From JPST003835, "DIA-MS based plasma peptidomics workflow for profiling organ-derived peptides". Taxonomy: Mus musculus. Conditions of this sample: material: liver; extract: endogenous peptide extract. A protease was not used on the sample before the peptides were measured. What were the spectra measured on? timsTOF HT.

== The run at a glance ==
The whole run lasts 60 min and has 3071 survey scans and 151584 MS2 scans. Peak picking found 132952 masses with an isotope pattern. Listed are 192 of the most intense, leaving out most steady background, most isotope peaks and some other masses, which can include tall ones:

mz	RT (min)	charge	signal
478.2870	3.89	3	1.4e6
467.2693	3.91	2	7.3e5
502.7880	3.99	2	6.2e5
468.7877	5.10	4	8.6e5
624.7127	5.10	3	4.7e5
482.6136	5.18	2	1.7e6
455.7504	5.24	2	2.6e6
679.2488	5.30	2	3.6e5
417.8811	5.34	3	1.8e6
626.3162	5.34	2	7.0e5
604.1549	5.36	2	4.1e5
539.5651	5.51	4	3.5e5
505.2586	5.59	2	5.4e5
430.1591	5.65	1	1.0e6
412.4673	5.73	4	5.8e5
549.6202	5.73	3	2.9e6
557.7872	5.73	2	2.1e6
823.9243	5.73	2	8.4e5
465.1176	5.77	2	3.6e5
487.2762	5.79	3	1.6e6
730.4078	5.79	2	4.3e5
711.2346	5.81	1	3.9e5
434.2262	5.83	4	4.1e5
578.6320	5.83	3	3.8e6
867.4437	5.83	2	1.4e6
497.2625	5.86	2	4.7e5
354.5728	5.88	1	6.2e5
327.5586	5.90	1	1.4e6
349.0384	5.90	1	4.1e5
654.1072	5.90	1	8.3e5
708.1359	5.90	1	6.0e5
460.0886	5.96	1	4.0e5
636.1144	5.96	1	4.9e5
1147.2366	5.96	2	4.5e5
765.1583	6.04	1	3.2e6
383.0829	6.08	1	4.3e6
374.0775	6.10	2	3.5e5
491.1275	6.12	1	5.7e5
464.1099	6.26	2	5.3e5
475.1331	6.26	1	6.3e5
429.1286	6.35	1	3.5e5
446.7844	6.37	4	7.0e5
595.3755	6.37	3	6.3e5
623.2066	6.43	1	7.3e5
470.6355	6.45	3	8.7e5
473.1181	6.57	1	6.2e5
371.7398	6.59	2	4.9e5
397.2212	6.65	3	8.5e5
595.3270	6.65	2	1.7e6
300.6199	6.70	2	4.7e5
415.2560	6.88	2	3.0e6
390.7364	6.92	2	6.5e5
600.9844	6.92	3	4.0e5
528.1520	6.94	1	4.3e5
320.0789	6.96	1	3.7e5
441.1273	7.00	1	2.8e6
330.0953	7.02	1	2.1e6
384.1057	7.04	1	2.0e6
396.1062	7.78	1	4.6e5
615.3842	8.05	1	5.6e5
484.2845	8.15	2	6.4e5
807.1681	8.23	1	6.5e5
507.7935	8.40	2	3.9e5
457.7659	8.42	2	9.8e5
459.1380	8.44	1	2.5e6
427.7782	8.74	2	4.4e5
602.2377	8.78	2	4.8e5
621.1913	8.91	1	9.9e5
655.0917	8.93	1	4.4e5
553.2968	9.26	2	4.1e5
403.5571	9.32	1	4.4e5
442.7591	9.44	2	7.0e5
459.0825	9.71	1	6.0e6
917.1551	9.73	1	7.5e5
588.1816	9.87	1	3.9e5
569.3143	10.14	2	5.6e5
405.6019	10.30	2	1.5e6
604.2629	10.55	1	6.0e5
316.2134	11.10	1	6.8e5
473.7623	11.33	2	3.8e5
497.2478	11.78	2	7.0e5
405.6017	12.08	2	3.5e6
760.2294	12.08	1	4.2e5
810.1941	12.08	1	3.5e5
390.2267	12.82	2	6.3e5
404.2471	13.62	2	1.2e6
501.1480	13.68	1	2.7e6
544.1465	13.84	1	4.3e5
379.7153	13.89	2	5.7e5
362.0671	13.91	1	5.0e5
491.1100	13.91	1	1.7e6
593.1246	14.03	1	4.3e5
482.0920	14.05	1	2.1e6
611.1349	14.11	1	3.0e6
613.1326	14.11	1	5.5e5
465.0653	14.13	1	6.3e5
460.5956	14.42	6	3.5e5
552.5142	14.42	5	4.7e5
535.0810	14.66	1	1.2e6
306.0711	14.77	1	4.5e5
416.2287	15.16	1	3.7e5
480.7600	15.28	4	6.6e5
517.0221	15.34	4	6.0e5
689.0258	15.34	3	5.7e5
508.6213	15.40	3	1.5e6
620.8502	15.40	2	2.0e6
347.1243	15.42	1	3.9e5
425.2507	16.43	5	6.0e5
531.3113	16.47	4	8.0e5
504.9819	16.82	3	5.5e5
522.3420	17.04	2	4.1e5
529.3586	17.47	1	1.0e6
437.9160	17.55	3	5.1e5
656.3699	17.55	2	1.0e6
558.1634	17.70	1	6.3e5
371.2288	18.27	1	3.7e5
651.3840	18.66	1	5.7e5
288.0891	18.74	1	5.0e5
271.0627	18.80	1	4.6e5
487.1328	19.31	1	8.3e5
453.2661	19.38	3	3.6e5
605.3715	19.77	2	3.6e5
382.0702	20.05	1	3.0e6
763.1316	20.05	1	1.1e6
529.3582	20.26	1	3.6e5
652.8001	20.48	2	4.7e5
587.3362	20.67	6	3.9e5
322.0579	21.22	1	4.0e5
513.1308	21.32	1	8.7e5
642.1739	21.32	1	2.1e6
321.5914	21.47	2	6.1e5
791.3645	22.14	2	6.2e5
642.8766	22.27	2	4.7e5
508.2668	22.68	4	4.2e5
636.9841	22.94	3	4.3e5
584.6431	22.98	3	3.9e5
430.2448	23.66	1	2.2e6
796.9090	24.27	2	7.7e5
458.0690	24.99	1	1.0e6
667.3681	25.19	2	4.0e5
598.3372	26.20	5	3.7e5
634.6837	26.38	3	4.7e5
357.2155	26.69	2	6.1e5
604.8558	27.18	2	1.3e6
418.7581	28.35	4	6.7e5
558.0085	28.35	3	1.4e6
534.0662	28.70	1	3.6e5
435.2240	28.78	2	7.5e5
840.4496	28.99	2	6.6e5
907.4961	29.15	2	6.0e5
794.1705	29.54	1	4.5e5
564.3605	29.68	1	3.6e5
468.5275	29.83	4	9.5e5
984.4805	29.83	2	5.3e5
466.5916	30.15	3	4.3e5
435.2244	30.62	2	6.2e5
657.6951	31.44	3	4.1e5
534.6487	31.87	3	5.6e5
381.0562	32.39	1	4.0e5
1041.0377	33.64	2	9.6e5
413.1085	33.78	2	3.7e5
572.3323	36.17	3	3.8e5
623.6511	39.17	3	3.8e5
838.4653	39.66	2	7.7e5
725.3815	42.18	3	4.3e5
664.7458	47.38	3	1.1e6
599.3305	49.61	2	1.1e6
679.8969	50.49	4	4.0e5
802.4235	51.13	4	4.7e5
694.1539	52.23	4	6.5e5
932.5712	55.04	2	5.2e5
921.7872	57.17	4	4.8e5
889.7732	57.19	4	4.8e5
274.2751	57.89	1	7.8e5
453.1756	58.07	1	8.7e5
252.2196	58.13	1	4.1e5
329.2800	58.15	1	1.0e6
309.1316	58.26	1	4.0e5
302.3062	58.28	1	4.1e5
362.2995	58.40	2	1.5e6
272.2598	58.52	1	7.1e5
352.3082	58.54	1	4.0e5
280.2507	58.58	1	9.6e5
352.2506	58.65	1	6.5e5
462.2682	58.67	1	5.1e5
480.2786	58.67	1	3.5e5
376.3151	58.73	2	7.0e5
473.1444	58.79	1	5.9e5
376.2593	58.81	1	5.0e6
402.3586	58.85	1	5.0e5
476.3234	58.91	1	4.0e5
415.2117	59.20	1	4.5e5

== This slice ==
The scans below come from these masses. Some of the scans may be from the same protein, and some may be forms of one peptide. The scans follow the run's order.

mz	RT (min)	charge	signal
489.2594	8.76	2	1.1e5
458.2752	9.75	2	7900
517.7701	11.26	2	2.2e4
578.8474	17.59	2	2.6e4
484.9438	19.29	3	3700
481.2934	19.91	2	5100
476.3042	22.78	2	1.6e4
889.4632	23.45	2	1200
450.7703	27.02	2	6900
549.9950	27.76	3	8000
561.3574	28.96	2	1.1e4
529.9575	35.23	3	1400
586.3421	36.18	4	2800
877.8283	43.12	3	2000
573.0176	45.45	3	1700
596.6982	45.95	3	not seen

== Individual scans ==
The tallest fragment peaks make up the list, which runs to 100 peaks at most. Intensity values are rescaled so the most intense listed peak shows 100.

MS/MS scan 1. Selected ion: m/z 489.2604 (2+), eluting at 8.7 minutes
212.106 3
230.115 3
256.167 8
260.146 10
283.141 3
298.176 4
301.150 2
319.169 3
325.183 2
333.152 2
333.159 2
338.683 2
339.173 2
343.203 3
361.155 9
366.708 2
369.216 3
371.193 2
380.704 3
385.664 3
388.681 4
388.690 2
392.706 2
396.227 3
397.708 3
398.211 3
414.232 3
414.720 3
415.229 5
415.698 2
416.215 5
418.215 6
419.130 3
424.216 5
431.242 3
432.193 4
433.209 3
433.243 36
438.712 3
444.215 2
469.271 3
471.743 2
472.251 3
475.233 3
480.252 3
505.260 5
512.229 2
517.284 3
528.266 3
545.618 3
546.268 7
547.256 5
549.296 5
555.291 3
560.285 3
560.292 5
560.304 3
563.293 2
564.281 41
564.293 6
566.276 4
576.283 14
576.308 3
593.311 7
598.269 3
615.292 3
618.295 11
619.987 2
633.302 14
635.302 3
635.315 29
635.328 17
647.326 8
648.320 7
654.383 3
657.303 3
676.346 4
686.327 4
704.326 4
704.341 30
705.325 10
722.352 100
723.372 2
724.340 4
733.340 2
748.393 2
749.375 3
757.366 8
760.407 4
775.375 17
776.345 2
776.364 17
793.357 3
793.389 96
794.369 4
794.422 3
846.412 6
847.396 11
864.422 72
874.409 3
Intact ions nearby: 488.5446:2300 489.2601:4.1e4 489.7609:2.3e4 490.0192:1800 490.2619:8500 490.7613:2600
Suggested sequence: LAASAMKSQA 99%
From: HIG1 domain family member 2A (Higd2a, Q9CQJ1)
Fragment ions: 722.352 y7 | 793.389 y8 | 864.422 y9 | 564.281 y5 | 433.243 y4 | 704.341 y7-H2O | 635.315 y6 | 776.364 y8-NH3 | 775.375 y8-H2O | 618.295 y6-NH3 | 847.396 y9-NH3 | 705.325 y7-NH3 | 260.146 internal MK | 361.155 internal ASAM | 256.167 b3 | 546.268 y5-H2O | 418.215 internal SAMK | 846.412 y9-H2O | 547.256 y5-NH3 | 415.229 y4-H2O | 416.215 y4-NH3 | 760.407 b8 | 388.681 y8-NH3++ | 414.232 b5 | 212.106 internal AAS-H2O | 343.203 b4 | 396.227 b5-H2O | 475.233 internal MKSQ | 230.115 internal AAS | 380.704 b8++ | 480.252 prec-H2O++ | 301.150 internal AASA | 325.183 b4-H2O

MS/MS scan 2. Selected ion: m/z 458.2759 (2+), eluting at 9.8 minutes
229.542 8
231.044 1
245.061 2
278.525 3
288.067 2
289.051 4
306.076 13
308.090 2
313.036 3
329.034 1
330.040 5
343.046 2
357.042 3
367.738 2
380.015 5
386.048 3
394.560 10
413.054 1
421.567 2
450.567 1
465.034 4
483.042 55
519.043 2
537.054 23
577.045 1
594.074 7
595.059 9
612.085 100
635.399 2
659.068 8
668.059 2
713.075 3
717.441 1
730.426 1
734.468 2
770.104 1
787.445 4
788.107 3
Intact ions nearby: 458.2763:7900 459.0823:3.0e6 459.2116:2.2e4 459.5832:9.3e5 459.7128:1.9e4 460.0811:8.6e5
Suggested sequence: KGPRPVVY 90%
From: Lysosomal acid lipase/cholesteryl ester hydrolase (Lipa, Q9Z0M5)
Fragment ions: 787.445 y7 | 367.738 b7++ | 635.399 b6 | 734.468 b7 | 730.426 y6 | 717.441 b7-NH3

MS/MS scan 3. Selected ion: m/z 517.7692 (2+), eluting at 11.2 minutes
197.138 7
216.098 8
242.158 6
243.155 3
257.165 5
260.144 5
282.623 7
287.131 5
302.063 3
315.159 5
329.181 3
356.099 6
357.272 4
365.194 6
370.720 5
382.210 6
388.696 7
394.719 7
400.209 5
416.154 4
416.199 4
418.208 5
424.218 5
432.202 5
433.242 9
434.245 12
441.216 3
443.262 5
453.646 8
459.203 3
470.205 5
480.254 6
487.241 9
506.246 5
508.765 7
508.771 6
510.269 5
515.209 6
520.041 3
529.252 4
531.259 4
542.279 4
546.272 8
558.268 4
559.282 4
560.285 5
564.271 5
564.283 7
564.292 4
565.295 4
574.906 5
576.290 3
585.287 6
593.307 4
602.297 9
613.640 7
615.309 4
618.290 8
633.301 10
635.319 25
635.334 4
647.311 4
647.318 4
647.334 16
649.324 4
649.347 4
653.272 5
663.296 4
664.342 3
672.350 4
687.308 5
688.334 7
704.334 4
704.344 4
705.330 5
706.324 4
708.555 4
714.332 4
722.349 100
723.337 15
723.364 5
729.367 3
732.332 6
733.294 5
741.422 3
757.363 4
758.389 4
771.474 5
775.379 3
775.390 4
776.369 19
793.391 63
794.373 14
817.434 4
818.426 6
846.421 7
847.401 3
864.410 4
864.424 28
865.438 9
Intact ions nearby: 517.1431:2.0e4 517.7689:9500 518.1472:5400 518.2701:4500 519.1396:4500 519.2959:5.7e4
Against scan 1, the neutral mass is about 57.02 Da heavier. The peaks in common include scan 1's y4, y5, y6, y7, y8 and y9. Shifted by that mass: scan 1's b8 to 817.434 (b9 here).
Suggested sequence: GLAASAMKSQA 99%
From: HIG1 domain family member 2A (Higd2a, Q9CQJ1)
Fragment ions: 722.349 y7 | 793.391 y8 | 864.424 y9 | 635.319 y6 | 776.369 y8-NH3 | 433.242 y4 | 602.297 b7 | 546.272 y5-H2O | 216.098 internal SQ | 618.290 y6-NH3 | 564.283 y5 | 508.765 prec-H2O++ | 846.421 y9-H2O | 382.210 b5-H2O | 480.254 y10-H2O++ | 705.330 y7-NH3 | 400.209 b9-H2O++ | 260.144 internal MK | 704.344 y7-H2O | 817.434 b9 | 775.379 y8-H2O | 847.401 y9-NH3

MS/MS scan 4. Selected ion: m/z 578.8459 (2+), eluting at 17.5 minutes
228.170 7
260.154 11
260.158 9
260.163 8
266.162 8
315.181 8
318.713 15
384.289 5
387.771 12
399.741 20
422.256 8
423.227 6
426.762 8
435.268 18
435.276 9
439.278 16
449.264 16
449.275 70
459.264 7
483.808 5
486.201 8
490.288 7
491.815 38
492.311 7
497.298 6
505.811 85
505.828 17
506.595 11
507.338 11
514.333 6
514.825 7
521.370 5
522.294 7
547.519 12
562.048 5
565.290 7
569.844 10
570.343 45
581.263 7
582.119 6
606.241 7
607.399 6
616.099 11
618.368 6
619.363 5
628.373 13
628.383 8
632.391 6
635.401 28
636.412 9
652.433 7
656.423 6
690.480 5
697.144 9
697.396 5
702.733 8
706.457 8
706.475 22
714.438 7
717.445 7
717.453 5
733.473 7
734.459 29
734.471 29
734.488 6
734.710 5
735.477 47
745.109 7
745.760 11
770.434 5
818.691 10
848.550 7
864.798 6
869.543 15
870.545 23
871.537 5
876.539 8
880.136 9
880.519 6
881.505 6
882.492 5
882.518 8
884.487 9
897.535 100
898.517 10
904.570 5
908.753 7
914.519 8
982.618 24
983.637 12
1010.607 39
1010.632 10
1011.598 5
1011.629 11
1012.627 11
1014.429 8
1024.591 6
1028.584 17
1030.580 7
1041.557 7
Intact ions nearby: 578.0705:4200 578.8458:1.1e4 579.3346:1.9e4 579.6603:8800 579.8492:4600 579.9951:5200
Relative to scan 2, this peptide measures about 241.14 Da heavier. Recurring here: scan 2's b6 and b7. Moved by the same mass: scan 2's y7 to 1028.584 (y9 here).
Suggested sequence: KGPRPVVYLQ 99%
From: Lysosomal acid lipase/cholesteryl ester hydrolase (Lipa, Q9Z0M5)
Fragment ions: 897.535 b8 | 505.811 b9++ | 570.343 prec-NH3++ | 1010.607 b9 | 734.471 b7 | 635.401 b6 | 982.618 a9 | 706.475 a7 | 1028.584 y9 | 449.264 b8++ | 439.278 b4 | 869.543 a8 | 260.154 b5-NH3++ | 569.844 prec-H2O++ | 260.158 y2 | 422.256 b4-NH3 | 459.264 internal PVVY | 717.445 b7-NH3 | 522.294 y4 | 497.298 b9-NH3++ | 880.519 b8-NH3 | 423.227 y3 | 618.368 b6-NH3

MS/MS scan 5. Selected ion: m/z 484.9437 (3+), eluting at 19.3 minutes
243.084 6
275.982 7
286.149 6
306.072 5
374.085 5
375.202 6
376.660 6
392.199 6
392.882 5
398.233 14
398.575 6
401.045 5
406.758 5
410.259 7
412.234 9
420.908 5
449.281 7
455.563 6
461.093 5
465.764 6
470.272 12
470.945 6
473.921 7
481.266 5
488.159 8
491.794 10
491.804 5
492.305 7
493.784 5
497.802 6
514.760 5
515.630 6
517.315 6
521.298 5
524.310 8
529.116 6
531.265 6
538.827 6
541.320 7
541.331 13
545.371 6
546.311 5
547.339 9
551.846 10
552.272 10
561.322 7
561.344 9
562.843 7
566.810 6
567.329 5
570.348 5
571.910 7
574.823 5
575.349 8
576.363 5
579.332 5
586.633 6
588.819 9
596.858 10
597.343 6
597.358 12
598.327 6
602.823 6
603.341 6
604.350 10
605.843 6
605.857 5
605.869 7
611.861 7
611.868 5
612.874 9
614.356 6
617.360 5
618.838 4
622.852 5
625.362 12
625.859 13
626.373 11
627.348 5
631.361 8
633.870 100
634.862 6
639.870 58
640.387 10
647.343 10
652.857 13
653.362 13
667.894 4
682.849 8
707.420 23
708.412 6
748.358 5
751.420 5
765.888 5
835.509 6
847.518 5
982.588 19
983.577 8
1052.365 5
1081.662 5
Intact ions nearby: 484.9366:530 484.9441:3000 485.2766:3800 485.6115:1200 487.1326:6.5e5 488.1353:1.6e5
Suggested sequence: WGQVFKYRKLQ 99%
From: Lysosomal acid lipase/cholesteryl ester hydrolase (Lipa, Q9Z0M5)
Fragment ions: 633.870 y10++ | 707.420 y5 | 982.588 y7 | 625.859 y10-NH3++ isotope | 541.331 y8++ | 625.362 y10-NH3++ | 491.794 y7++ | 588.819 b9-NH3++ | 835.509 y6 | 375.202 internal QVF | 597.343 b9++ | 1081.662 y8 | 576.363 internal KYRK

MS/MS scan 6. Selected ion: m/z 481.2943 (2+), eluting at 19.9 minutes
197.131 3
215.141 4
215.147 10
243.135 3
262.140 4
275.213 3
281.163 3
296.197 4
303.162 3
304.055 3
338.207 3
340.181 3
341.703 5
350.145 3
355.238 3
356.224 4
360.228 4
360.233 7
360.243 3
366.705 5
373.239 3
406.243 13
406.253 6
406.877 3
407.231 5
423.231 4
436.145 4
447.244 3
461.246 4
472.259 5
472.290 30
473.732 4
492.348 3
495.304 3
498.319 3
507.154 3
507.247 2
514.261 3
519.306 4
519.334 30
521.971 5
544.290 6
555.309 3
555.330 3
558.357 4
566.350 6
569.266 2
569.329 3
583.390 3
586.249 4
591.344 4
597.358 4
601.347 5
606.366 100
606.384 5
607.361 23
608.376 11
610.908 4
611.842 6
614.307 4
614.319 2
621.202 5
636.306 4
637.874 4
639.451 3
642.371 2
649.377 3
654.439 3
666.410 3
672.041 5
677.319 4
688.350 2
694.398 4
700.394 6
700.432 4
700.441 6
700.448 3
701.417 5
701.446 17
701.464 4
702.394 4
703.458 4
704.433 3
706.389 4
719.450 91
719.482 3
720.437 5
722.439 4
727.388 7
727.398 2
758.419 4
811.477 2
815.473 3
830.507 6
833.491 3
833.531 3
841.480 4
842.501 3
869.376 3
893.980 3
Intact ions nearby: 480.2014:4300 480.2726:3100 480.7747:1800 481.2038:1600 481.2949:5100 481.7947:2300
Suggested sequence: EIISLMKK 99%
From: Lysosomal acid lipase/cholesteryl ester hydrolase (Lipa, Q9Z0M5)
Fragment ions: 606.366 y5 | 719.450 y6 | 472.290 prec-H2O++ | 519.334 y4 | 701.446 y6-H2O | 406.253 y3 | 356.224 b3 | 360.228 y6++ | 215.141 a2 | 275.213 y2 | 243.135 b2 | 815.473 b7 | 338.207 b3-H2O

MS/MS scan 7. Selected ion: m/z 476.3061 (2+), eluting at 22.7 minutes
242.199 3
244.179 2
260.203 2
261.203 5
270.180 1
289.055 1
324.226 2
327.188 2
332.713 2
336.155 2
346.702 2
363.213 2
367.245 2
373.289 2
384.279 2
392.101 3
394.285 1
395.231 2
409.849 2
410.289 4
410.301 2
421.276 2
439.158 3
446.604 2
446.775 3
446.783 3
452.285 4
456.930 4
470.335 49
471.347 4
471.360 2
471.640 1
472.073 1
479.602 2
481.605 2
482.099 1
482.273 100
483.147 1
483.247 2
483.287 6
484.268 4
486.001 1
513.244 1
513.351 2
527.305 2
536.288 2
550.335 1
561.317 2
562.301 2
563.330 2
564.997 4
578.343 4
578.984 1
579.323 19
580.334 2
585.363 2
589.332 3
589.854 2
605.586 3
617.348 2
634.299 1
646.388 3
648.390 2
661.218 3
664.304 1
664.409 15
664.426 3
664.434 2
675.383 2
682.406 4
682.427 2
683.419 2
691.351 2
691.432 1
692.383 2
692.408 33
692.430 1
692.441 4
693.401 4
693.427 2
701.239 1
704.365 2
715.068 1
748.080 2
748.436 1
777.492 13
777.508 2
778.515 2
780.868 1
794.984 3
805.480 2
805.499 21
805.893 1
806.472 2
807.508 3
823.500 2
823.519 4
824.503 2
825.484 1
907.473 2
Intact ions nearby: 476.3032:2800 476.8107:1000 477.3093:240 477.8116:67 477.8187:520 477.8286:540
Suggested sequence: RLPDPLLK 99%
From: Lysosomal acid lipase/cholesteryl ester hydrolase (Lipa, Q9Z0M5)
Fragment ions: 482.273 b4 | 470.335 y4 | 692.408 b6 | 805.499 b7 | 579.323 b5 | 664.409 y6-H2O | 777.492 y7-H2O | 682.406 y6 | 242.199 a2 | 346.702 b6++ | 585.363 y5 | 562.301 b5-NH3 | 561.317 b5-H2O | 367.245 b3 | 324.226 internal PLL | 675.383 b6-NH3

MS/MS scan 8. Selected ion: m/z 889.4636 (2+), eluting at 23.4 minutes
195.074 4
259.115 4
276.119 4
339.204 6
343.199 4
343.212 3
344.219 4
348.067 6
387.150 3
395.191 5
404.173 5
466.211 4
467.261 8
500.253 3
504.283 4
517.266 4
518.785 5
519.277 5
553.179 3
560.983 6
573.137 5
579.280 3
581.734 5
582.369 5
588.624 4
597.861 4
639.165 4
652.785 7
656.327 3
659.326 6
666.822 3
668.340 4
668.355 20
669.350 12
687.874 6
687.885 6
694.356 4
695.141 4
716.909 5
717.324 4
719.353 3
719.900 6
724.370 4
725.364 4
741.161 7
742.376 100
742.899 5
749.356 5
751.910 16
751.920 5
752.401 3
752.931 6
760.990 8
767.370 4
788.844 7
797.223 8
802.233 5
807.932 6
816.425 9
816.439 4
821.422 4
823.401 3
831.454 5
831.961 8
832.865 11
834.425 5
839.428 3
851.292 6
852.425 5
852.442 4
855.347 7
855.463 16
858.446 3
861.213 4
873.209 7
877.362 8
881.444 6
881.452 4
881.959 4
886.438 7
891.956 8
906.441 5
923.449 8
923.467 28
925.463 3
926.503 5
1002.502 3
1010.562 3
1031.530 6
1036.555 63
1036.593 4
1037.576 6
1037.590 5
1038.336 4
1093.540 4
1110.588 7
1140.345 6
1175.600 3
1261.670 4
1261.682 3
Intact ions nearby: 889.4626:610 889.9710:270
Suggested sequence: SVRNPNPSALPQLQEQ 99%
From: Alpha-2-antiplasmin (Serpinf2, Q61247)
Fragment ions: 742.376 y6 | 1036.555 b10 | 923.467 b9 | 751.910 b14++ | 855.463 y7 | 816.425 b15++ | 467.261 internal PQLQ | 1110.588 y10 | 339.204 internal LPQ | 687.874 b13++ | 926.503 y8 | 742.899 b14-H2O++ | 906.441 b9-NH3 | 852.425 b8 | 518.785 b10++ | 834.425 b8-H2O | 404.173 y3 | 668.340 b6 | 276.119 y2 | 517.266 y4 | 1093.540 y10-NH3 | 724.370 y6-H2O | 1261.670 b12 | 387.150 y3-NH3 | 343.212 b3

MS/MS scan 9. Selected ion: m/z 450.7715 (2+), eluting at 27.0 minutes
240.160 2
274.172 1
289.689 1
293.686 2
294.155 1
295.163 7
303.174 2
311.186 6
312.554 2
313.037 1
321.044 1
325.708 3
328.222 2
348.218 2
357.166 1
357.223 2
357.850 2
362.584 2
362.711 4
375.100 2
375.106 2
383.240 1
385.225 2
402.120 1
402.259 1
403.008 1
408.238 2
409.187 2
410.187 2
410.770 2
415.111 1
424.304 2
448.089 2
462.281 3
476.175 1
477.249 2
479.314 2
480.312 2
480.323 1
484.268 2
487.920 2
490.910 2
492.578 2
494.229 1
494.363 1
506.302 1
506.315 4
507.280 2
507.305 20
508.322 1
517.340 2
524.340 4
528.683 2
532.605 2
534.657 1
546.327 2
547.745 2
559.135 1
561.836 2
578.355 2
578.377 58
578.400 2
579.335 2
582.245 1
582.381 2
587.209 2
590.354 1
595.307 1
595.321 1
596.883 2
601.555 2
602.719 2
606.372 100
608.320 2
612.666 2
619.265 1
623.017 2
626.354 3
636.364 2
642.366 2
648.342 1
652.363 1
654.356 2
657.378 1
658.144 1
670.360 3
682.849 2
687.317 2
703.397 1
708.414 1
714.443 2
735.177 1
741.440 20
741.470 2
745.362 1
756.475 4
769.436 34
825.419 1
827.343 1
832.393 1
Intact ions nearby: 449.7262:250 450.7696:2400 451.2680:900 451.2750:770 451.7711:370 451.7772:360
Suggested sequence: GPRPVVYL 98%
From: Lysosomal acid lipase/cholesteryl ester hydrolase (Lipa, Q9Z0M5)
Fragment ions: 606.372 b6 | 578.377 a6 | 769.436 b7 | 507.305 b5 | 741.440 a7 | 295.163 y2 | 311.186 b3 | 385.225 b7++ | 408.238 b4 | 590.354 y5 | 294.155 b3-NH3

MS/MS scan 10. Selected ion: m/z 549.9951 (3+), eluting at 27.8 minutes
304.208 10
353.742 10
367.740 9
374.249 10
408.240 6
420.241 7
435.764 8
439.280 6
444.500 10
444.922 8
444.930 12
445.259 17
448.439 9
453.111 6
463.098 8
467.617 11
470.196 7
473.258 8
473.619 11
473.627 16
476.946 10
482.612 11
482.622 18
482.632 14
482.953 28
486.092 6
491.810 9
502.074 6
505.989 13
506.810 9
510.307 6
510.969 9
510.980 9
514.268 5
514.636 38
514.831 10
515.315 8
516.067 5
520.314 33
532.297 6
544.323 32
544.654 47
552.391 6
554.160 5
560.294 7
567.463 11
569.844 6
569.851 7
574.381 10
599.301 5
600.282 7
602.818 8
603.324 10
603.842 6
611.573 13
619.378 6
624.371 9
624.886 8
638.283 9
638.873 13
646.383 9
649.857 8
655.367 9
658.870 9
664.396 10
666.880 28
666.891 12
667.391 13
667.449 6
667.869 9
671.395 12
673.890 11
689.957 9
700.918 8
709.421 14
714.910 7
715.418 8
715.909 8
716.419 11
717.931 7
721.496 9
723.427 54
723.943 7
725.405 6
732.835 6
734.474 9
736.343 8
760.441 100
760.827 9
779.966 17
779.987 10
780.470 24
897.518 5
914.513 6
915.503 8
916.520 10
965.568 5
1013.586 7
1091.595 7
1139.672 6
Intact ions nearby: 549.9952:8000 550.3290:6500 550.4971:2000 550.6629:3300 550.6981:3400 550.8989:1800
Compared with scan 4, this peptide measures about 491.29 Da heavier. The peaks in common include that scan's b4 and b7. Shifted by that mass: scan 4's y3 to 914.513 (y8 here), y4 to 1013.586 (y9 here).
Suggested sequence: KGPRPVVYLQHGLLA 99%
From: Lysosomal acid lipase/cholesteryl ester hydrolase (Lipa, Q9Z0M5)
Fragment ions: 760.441 y14++ | 723.427 b13++ | 544.654 prec-NH3+++ isotope | 544.323 prec-NH3+++ | 666.880 b12++ | 780.470 b14++ isotope | 779.966 b14++ | 367.740 b7++ | 734.474 b7 | 714.910 b13-NH3++ | 1013.586 y9 | 914.513 y8 | 408.240 internal GPRP | 510.307 y5 | 569.844 b10++ | 439.280 b4

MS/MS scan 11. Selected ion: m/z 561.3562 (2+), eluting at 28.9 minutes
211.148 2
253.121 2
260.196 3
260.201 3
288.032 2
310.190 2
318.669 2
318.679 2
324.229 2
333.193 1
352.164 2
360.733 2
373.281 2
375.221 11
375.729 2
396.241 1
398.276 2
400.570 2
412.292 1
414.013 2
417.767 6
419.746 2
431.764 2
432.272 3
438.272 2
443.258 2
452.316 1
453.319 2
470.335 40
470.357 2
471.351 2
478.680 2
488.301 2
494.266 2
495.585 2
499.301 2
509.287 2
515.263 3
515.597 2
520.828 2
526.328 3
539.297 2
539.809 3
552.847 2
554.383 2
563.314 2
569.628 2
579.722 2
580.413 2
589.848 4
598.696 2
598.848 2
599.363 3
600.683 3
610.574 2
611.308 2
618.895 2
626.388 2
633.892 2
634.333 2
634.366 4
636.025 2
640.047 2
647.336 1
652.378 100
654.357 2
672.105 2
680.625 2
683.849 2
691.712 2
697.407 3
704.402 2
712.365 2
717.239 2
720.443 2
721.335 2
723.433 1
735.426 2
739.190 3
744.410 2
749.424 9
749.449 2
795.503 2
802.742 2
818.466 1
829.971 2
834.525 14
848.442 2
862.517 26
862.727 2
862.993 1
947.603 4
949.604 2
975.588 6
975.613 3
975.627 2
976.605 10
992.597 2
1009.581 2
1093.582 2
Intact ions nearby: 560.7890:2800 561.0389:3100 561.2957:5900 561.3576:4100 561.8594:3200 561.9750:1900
Compared with scan 7, the neutral mass is about 170.10 Da heavier. Recurring here: scan 7's y4. Shifted by that mass: that scan's b4 to 652.378 (b6 here), b5 to 749.424 (b7 here), b6 to 862.517 (b8 here), b7 to 975.588 (b9 here).
Suggested sequence: LGRLPDPLLK 99%
From: Lysosomal acid lipase/cholesteryl ester hydrolase (Lipa, Q9Z0M5)
Fragment ions: 652.378 b6 | 470.335 y4 | 862.517 b8 | 834.525 a8 | 375.221 b7++ | 749.424 b7 | 975.588 b9 | 634.366 b6-H2O | 947.603 a9 | 260.196 y2 | 373.281 y3 | 488.301 b9++ | 552.847 prec-NH3++ | 431.764 b8++ | 310.190 b3-NH3 | 324.229 internal PLL | 795.503 y7 | 333.193 y6-NH3++

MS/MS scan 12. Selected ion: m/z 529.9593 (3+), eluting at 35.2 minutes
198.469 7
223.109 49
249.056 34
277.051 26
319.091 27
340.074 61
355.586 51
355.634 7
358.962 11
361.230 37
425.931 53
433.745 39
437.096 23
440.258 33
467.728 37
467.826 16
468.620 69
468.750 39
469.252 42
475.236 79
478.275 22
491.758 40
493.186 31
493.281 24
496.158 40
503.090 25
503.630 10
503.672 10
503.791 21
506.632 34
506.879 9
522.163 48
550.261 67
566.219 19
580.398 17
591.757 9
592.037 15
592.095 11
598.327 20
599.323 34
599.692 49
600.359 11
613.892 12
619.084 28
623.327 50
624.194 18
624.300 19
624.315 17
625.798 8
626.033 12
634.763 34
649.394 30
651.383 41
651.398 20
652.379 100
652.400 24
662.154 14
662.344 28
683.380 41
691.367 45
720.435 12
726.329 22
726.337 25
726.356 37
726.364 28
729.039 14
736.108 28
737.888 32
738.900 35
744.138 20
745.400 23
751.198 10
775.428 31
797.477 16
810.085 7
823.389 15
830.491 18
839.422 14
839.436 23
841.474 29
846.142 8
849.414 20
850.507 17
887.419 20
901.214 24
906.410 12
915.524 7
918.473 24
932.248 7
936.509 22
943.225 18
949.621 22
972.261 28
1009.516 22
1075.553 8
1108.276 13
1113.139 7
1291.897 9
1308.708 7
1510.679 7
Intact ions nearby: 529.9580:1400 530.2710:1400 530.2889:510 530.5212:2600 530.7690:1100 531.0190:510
Compared with scan 11, the neutral mass is about 466.16 Da heavier. Recurring here: scan 11's b6. Shifted by that mass: scan 11's y2 to 726.356 (y6 here), y3 to 839.436 (y7 here).
Suggested sequence: LGRLPDPLLKDM(+15.99)FG 90%
From: Lysosomal acid lipase/cholesteryl ester hydrolase (Lipa, Q9Z0M5)
Fragment ions: 652.379 b6 | 223.109 y2 | 469.252 y8++ isotope | 683.380 b12++ | 468.750 y8++ | 726.356 y6 | 737.888 y13++ | 918.473 y8-H2O | 839.436 y7

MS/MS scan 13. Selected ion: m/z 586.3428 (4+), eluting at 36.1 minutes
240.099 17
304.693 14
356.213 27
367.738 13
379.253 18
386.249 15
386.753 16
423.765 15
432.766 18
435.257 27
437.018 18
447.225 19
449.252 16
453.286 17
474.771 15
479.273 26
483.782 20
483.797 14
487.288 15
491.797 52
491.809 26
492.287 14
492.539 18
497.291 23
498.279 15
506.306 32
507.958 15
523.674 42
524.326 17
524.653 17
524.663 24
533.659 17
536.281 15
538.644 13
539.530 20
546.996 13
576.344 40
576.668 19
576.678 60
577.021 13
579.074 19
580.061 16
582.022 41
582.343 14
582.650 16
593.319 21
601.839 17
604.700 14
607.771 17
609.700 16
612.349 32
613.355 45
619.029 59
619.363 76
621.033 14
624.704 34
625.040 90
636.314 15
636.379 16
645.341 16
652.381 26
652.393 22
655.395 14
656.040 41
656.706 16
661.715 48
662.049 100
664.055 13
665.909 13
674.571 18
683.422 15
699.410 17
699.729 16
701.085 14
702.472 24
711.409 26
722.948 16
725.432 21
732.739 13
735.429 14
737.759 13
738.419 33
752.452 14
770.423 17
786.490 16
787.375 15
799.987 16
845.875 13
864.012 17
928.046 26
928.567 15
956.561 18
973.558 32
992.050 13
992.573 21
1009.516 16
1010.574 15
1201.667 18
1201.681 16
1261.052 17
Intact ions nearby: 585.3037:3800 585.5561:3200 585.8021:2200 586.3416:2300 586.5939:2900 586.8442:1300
Suggested sequence: ERPTKVWLPKLHLQQQLDL 95%
From: Alpha-2-antiplasmin (Serpinf2, Q61247)
Fragment ions: 662.049 b16+++ isotope | 619.363 b15+++ isotope | 576.678 b14+++ isotope | 619.029 b15+++ | 661.715 b16+++ | 576.344 b14+++ | 612.349 b5 | 356.213 b6++ | 711.409 b6 | 928.046 b15++ | 992.573 b8-H2O | 864.012 b14++ | 533.659 b13+++ | 699.410 b17+++ | 799.987 b13++ | 449.252 b7++ | 1010.574 b8 | 683.422 a6 | 737.759 b18+++ | 665.909 b11-H2O++

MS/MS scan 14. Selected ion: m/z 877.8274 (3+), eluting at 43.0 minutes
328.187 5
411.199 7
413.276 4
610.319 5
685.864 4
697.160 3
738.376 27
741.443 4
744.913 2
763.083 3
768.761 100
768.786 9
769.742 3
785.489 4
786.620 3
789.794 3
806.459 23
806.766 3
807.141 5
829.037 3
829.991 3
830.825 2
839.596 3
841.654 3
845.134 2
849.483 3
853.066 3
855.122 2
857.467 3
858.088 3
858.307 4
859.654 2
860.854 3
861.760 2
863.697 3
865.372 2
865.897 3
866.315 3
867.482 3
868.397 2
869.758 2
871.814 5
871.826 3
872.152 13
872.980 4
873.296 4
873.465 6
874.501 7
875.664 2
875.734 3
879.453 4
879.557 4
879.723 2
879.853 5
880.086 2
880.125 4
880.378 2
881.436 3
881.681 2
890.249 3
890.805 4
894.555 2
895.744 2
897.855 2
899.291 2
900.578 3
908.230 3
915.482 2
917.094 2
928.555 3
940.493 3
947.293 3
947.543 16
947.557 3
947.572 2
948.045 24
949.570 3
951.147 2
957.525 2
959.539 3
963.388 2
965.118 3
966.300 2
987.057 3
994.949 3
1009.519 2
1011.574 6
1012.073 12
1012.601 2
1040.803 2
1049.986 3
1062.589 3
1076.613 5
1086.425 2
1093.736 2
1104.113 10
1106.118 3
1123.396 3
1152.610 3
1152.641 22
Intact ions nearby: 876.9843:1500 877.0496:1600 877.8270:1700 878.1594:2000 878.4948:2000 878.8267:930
Suggested sequence: VDLPGQQPVSEQAQQKLPLPALFK 90%
From: Alpha-2-antiplasmin (Serpinf2, Q61247)
Fragment ions: 768.761 y21+++ | 738.376 b7 | 948.045 y17++ isotope | 806.459 y22+++ | 1152.641 y21++ | 947.543 y17++ | 872.152 prec-NH3+++ | 1012.073 y18++ isotope | 1104.113 y20++ | 411.199 internal PGQQ | 1011.574 y18++ | 328.187 b3 | 871.814 prec-H2O+++ | 610.319 b6 | 741.443 y13++ | 785.489 y7 | 849.483 y15++ | 915.482 b17-NH3++

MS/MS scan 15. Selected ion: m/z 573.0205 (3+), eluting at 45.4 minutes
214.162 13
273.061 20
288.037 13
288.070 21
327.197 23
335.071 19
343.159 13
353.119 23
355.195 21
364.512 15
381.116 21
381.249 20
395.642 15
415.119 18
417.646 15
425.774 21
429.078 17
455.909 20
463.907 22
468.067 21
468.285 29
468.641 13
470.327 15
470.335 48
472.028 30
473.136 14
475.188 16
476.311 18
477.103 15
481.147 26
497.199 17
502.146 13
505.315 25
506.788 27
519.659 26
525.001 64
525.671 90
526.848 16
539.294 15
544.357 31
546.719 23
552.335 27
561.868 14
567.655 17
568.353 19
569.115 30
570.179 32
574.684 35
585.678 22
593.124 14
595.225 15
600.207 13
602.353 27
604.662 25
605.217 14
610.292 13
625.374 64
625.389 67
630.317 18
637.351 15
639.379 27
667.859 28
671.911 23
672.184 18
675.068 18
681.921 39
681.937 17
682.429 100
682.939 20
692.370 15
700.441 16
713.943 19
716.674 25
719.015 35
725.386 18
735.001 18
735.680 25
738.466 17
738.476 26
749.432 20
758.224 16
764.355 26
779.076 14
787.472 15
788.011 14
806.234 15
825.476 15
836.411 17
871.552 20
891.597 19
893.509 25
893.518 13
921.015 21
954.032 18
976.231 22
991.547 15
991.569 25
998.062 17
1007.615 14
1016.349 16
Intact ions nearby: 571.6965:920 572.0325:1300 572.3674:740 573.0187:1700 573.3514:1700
Suggested sequence: SGPLLQLGRLPDPLLK 90%
From: Lysosomal acid lipase/cholesteryl ester hydrolase (Lipa, Q9Z0M5)
Fragment ions: 625.389 y11++ | 525.001 y14+++ | 470.335 y4 | 681.921 y12++ | 468.285 b5 | 355.195 b4 | 749.432 b8-NH3 | 476.311 y8++ | 738.466 y13++

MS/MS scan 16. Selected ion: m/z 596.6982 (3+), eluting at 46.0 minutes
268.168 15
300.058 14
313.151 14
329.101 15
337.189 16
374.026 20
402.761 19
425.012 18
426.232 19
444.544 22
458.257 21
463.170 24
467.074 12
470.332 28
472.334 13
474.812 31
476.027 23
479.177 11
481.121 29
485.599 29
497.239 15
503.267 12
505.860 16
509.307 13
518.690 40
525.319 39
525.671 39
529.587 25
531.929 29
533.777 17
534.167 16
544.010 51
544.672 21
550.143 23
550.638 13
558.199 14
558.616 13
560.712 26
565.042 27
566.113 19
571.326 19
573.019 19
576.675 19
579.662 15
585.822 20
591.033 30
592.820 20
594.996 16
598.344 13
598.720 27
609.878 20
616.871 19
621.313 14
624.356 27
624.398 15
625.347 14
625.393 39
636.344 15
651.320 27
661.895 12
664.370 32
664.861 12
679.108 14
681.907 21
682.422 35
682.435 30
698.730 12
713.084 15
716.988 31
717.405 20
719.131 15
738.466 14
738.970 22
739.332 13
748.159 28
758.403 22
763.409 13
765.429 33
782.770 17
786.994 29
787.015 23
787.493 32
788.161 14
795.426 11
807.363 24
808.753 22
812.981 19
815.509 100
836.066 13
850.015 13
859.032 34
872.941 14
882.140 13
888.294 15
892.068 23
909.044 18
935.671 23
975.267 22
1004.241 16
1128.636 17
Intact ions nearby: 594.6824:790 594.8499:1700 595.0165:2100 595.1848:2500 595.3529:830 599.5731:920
Compared with scan 15, this peptide measures about 71.03 Da heavier. The peaks in common include that scan's y4, y11++ and y13++. Moved by the same mass: scan 15's b4 to 426.232 (b5 here).
Suggested sequence: ASGPLLQLGRLPDPLLK 99%
From: Lysosomal acid lipase/cholesteryl ester hydrolase (Lipa, Q9Z0M5)
Fragment ions: 815.509 y15++ | 544.010 y15+++ | 625.393 y11++ | 682.422 y6 | 859.032 y16++ | 787.493 y14++ isotope | 591.033 prec-NH3+++ | 786.994 y14++ | 470.332 y4 | 738.970 y13++ isotope | 573.019 y16+++ | 616.871 y11-NH3++ | 426.232 b5 | 812.981 b16-NH3++ | 313.151 b4 | 738.466 y13++ | 850.015 y16-H2O++

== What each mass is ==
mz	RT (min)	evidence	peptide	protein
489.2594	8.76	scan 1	LAASAMKSQA	Higd2a
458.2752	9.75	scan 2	KGPRPVVY	Lipa
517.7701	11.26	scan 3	GLAASAMKSQA	Higd2a
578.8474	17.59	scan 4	KGPRPVVYLQ	Lipa
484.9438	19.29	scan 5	WGQVFKYRKLQ	Lipa
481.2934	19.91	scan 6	EIISLMKK	Lipa
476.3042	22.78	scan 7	RLPDPLLK	Lipa
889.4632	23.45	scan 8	SVRNPNPSALPQLQEQ	Serpinf2
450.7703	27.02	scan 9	GPRPVVYL	Lipa
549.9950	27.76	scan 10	KGPRPVVYLQHGLLA	Lipa
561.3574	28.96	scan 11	LGRLPDPLLK	Lipa
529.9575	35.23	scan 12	LGRLPDPLLKDM(+15.99)FG	Lipa
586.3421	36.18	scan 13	ERPTKVWLPKLHLQQQLDL	Serpinf2
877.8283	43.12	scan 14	VDLPGQQPVSEQAQQKLPLPALFK	Serpinf2
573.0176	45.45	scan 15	SGPLLQLGRLPDPLLK	Lipa
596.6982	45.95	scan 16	ASGPLLQLGRLPDPLLK	Lipa

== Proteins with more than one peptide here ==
- Scans 1 and 3: 2 peptides of HIG1 domain family member 2A (Higd2a, Q9CQJ1). These scans cover residues 96-106 of its 106 residues.
- Scans 2, 4, 5, 6, 7, 9, 10, 11, 12, 15 and 16: 11 peptides of Lysosomal acid lipase/cholesteryl ester hydrolase (Lipa, Q9Z0M5). These scans cover residues 74-88, 207-227, 294-304 and 388-395 of its 397 residues.
- Scans 8, 13 and 14: 3 peptides of Alpha-2-antiplasmin (Serpinf2, Q61247). These scans cover residues 28-51, 329-347 and 432-447 of its 491 residues.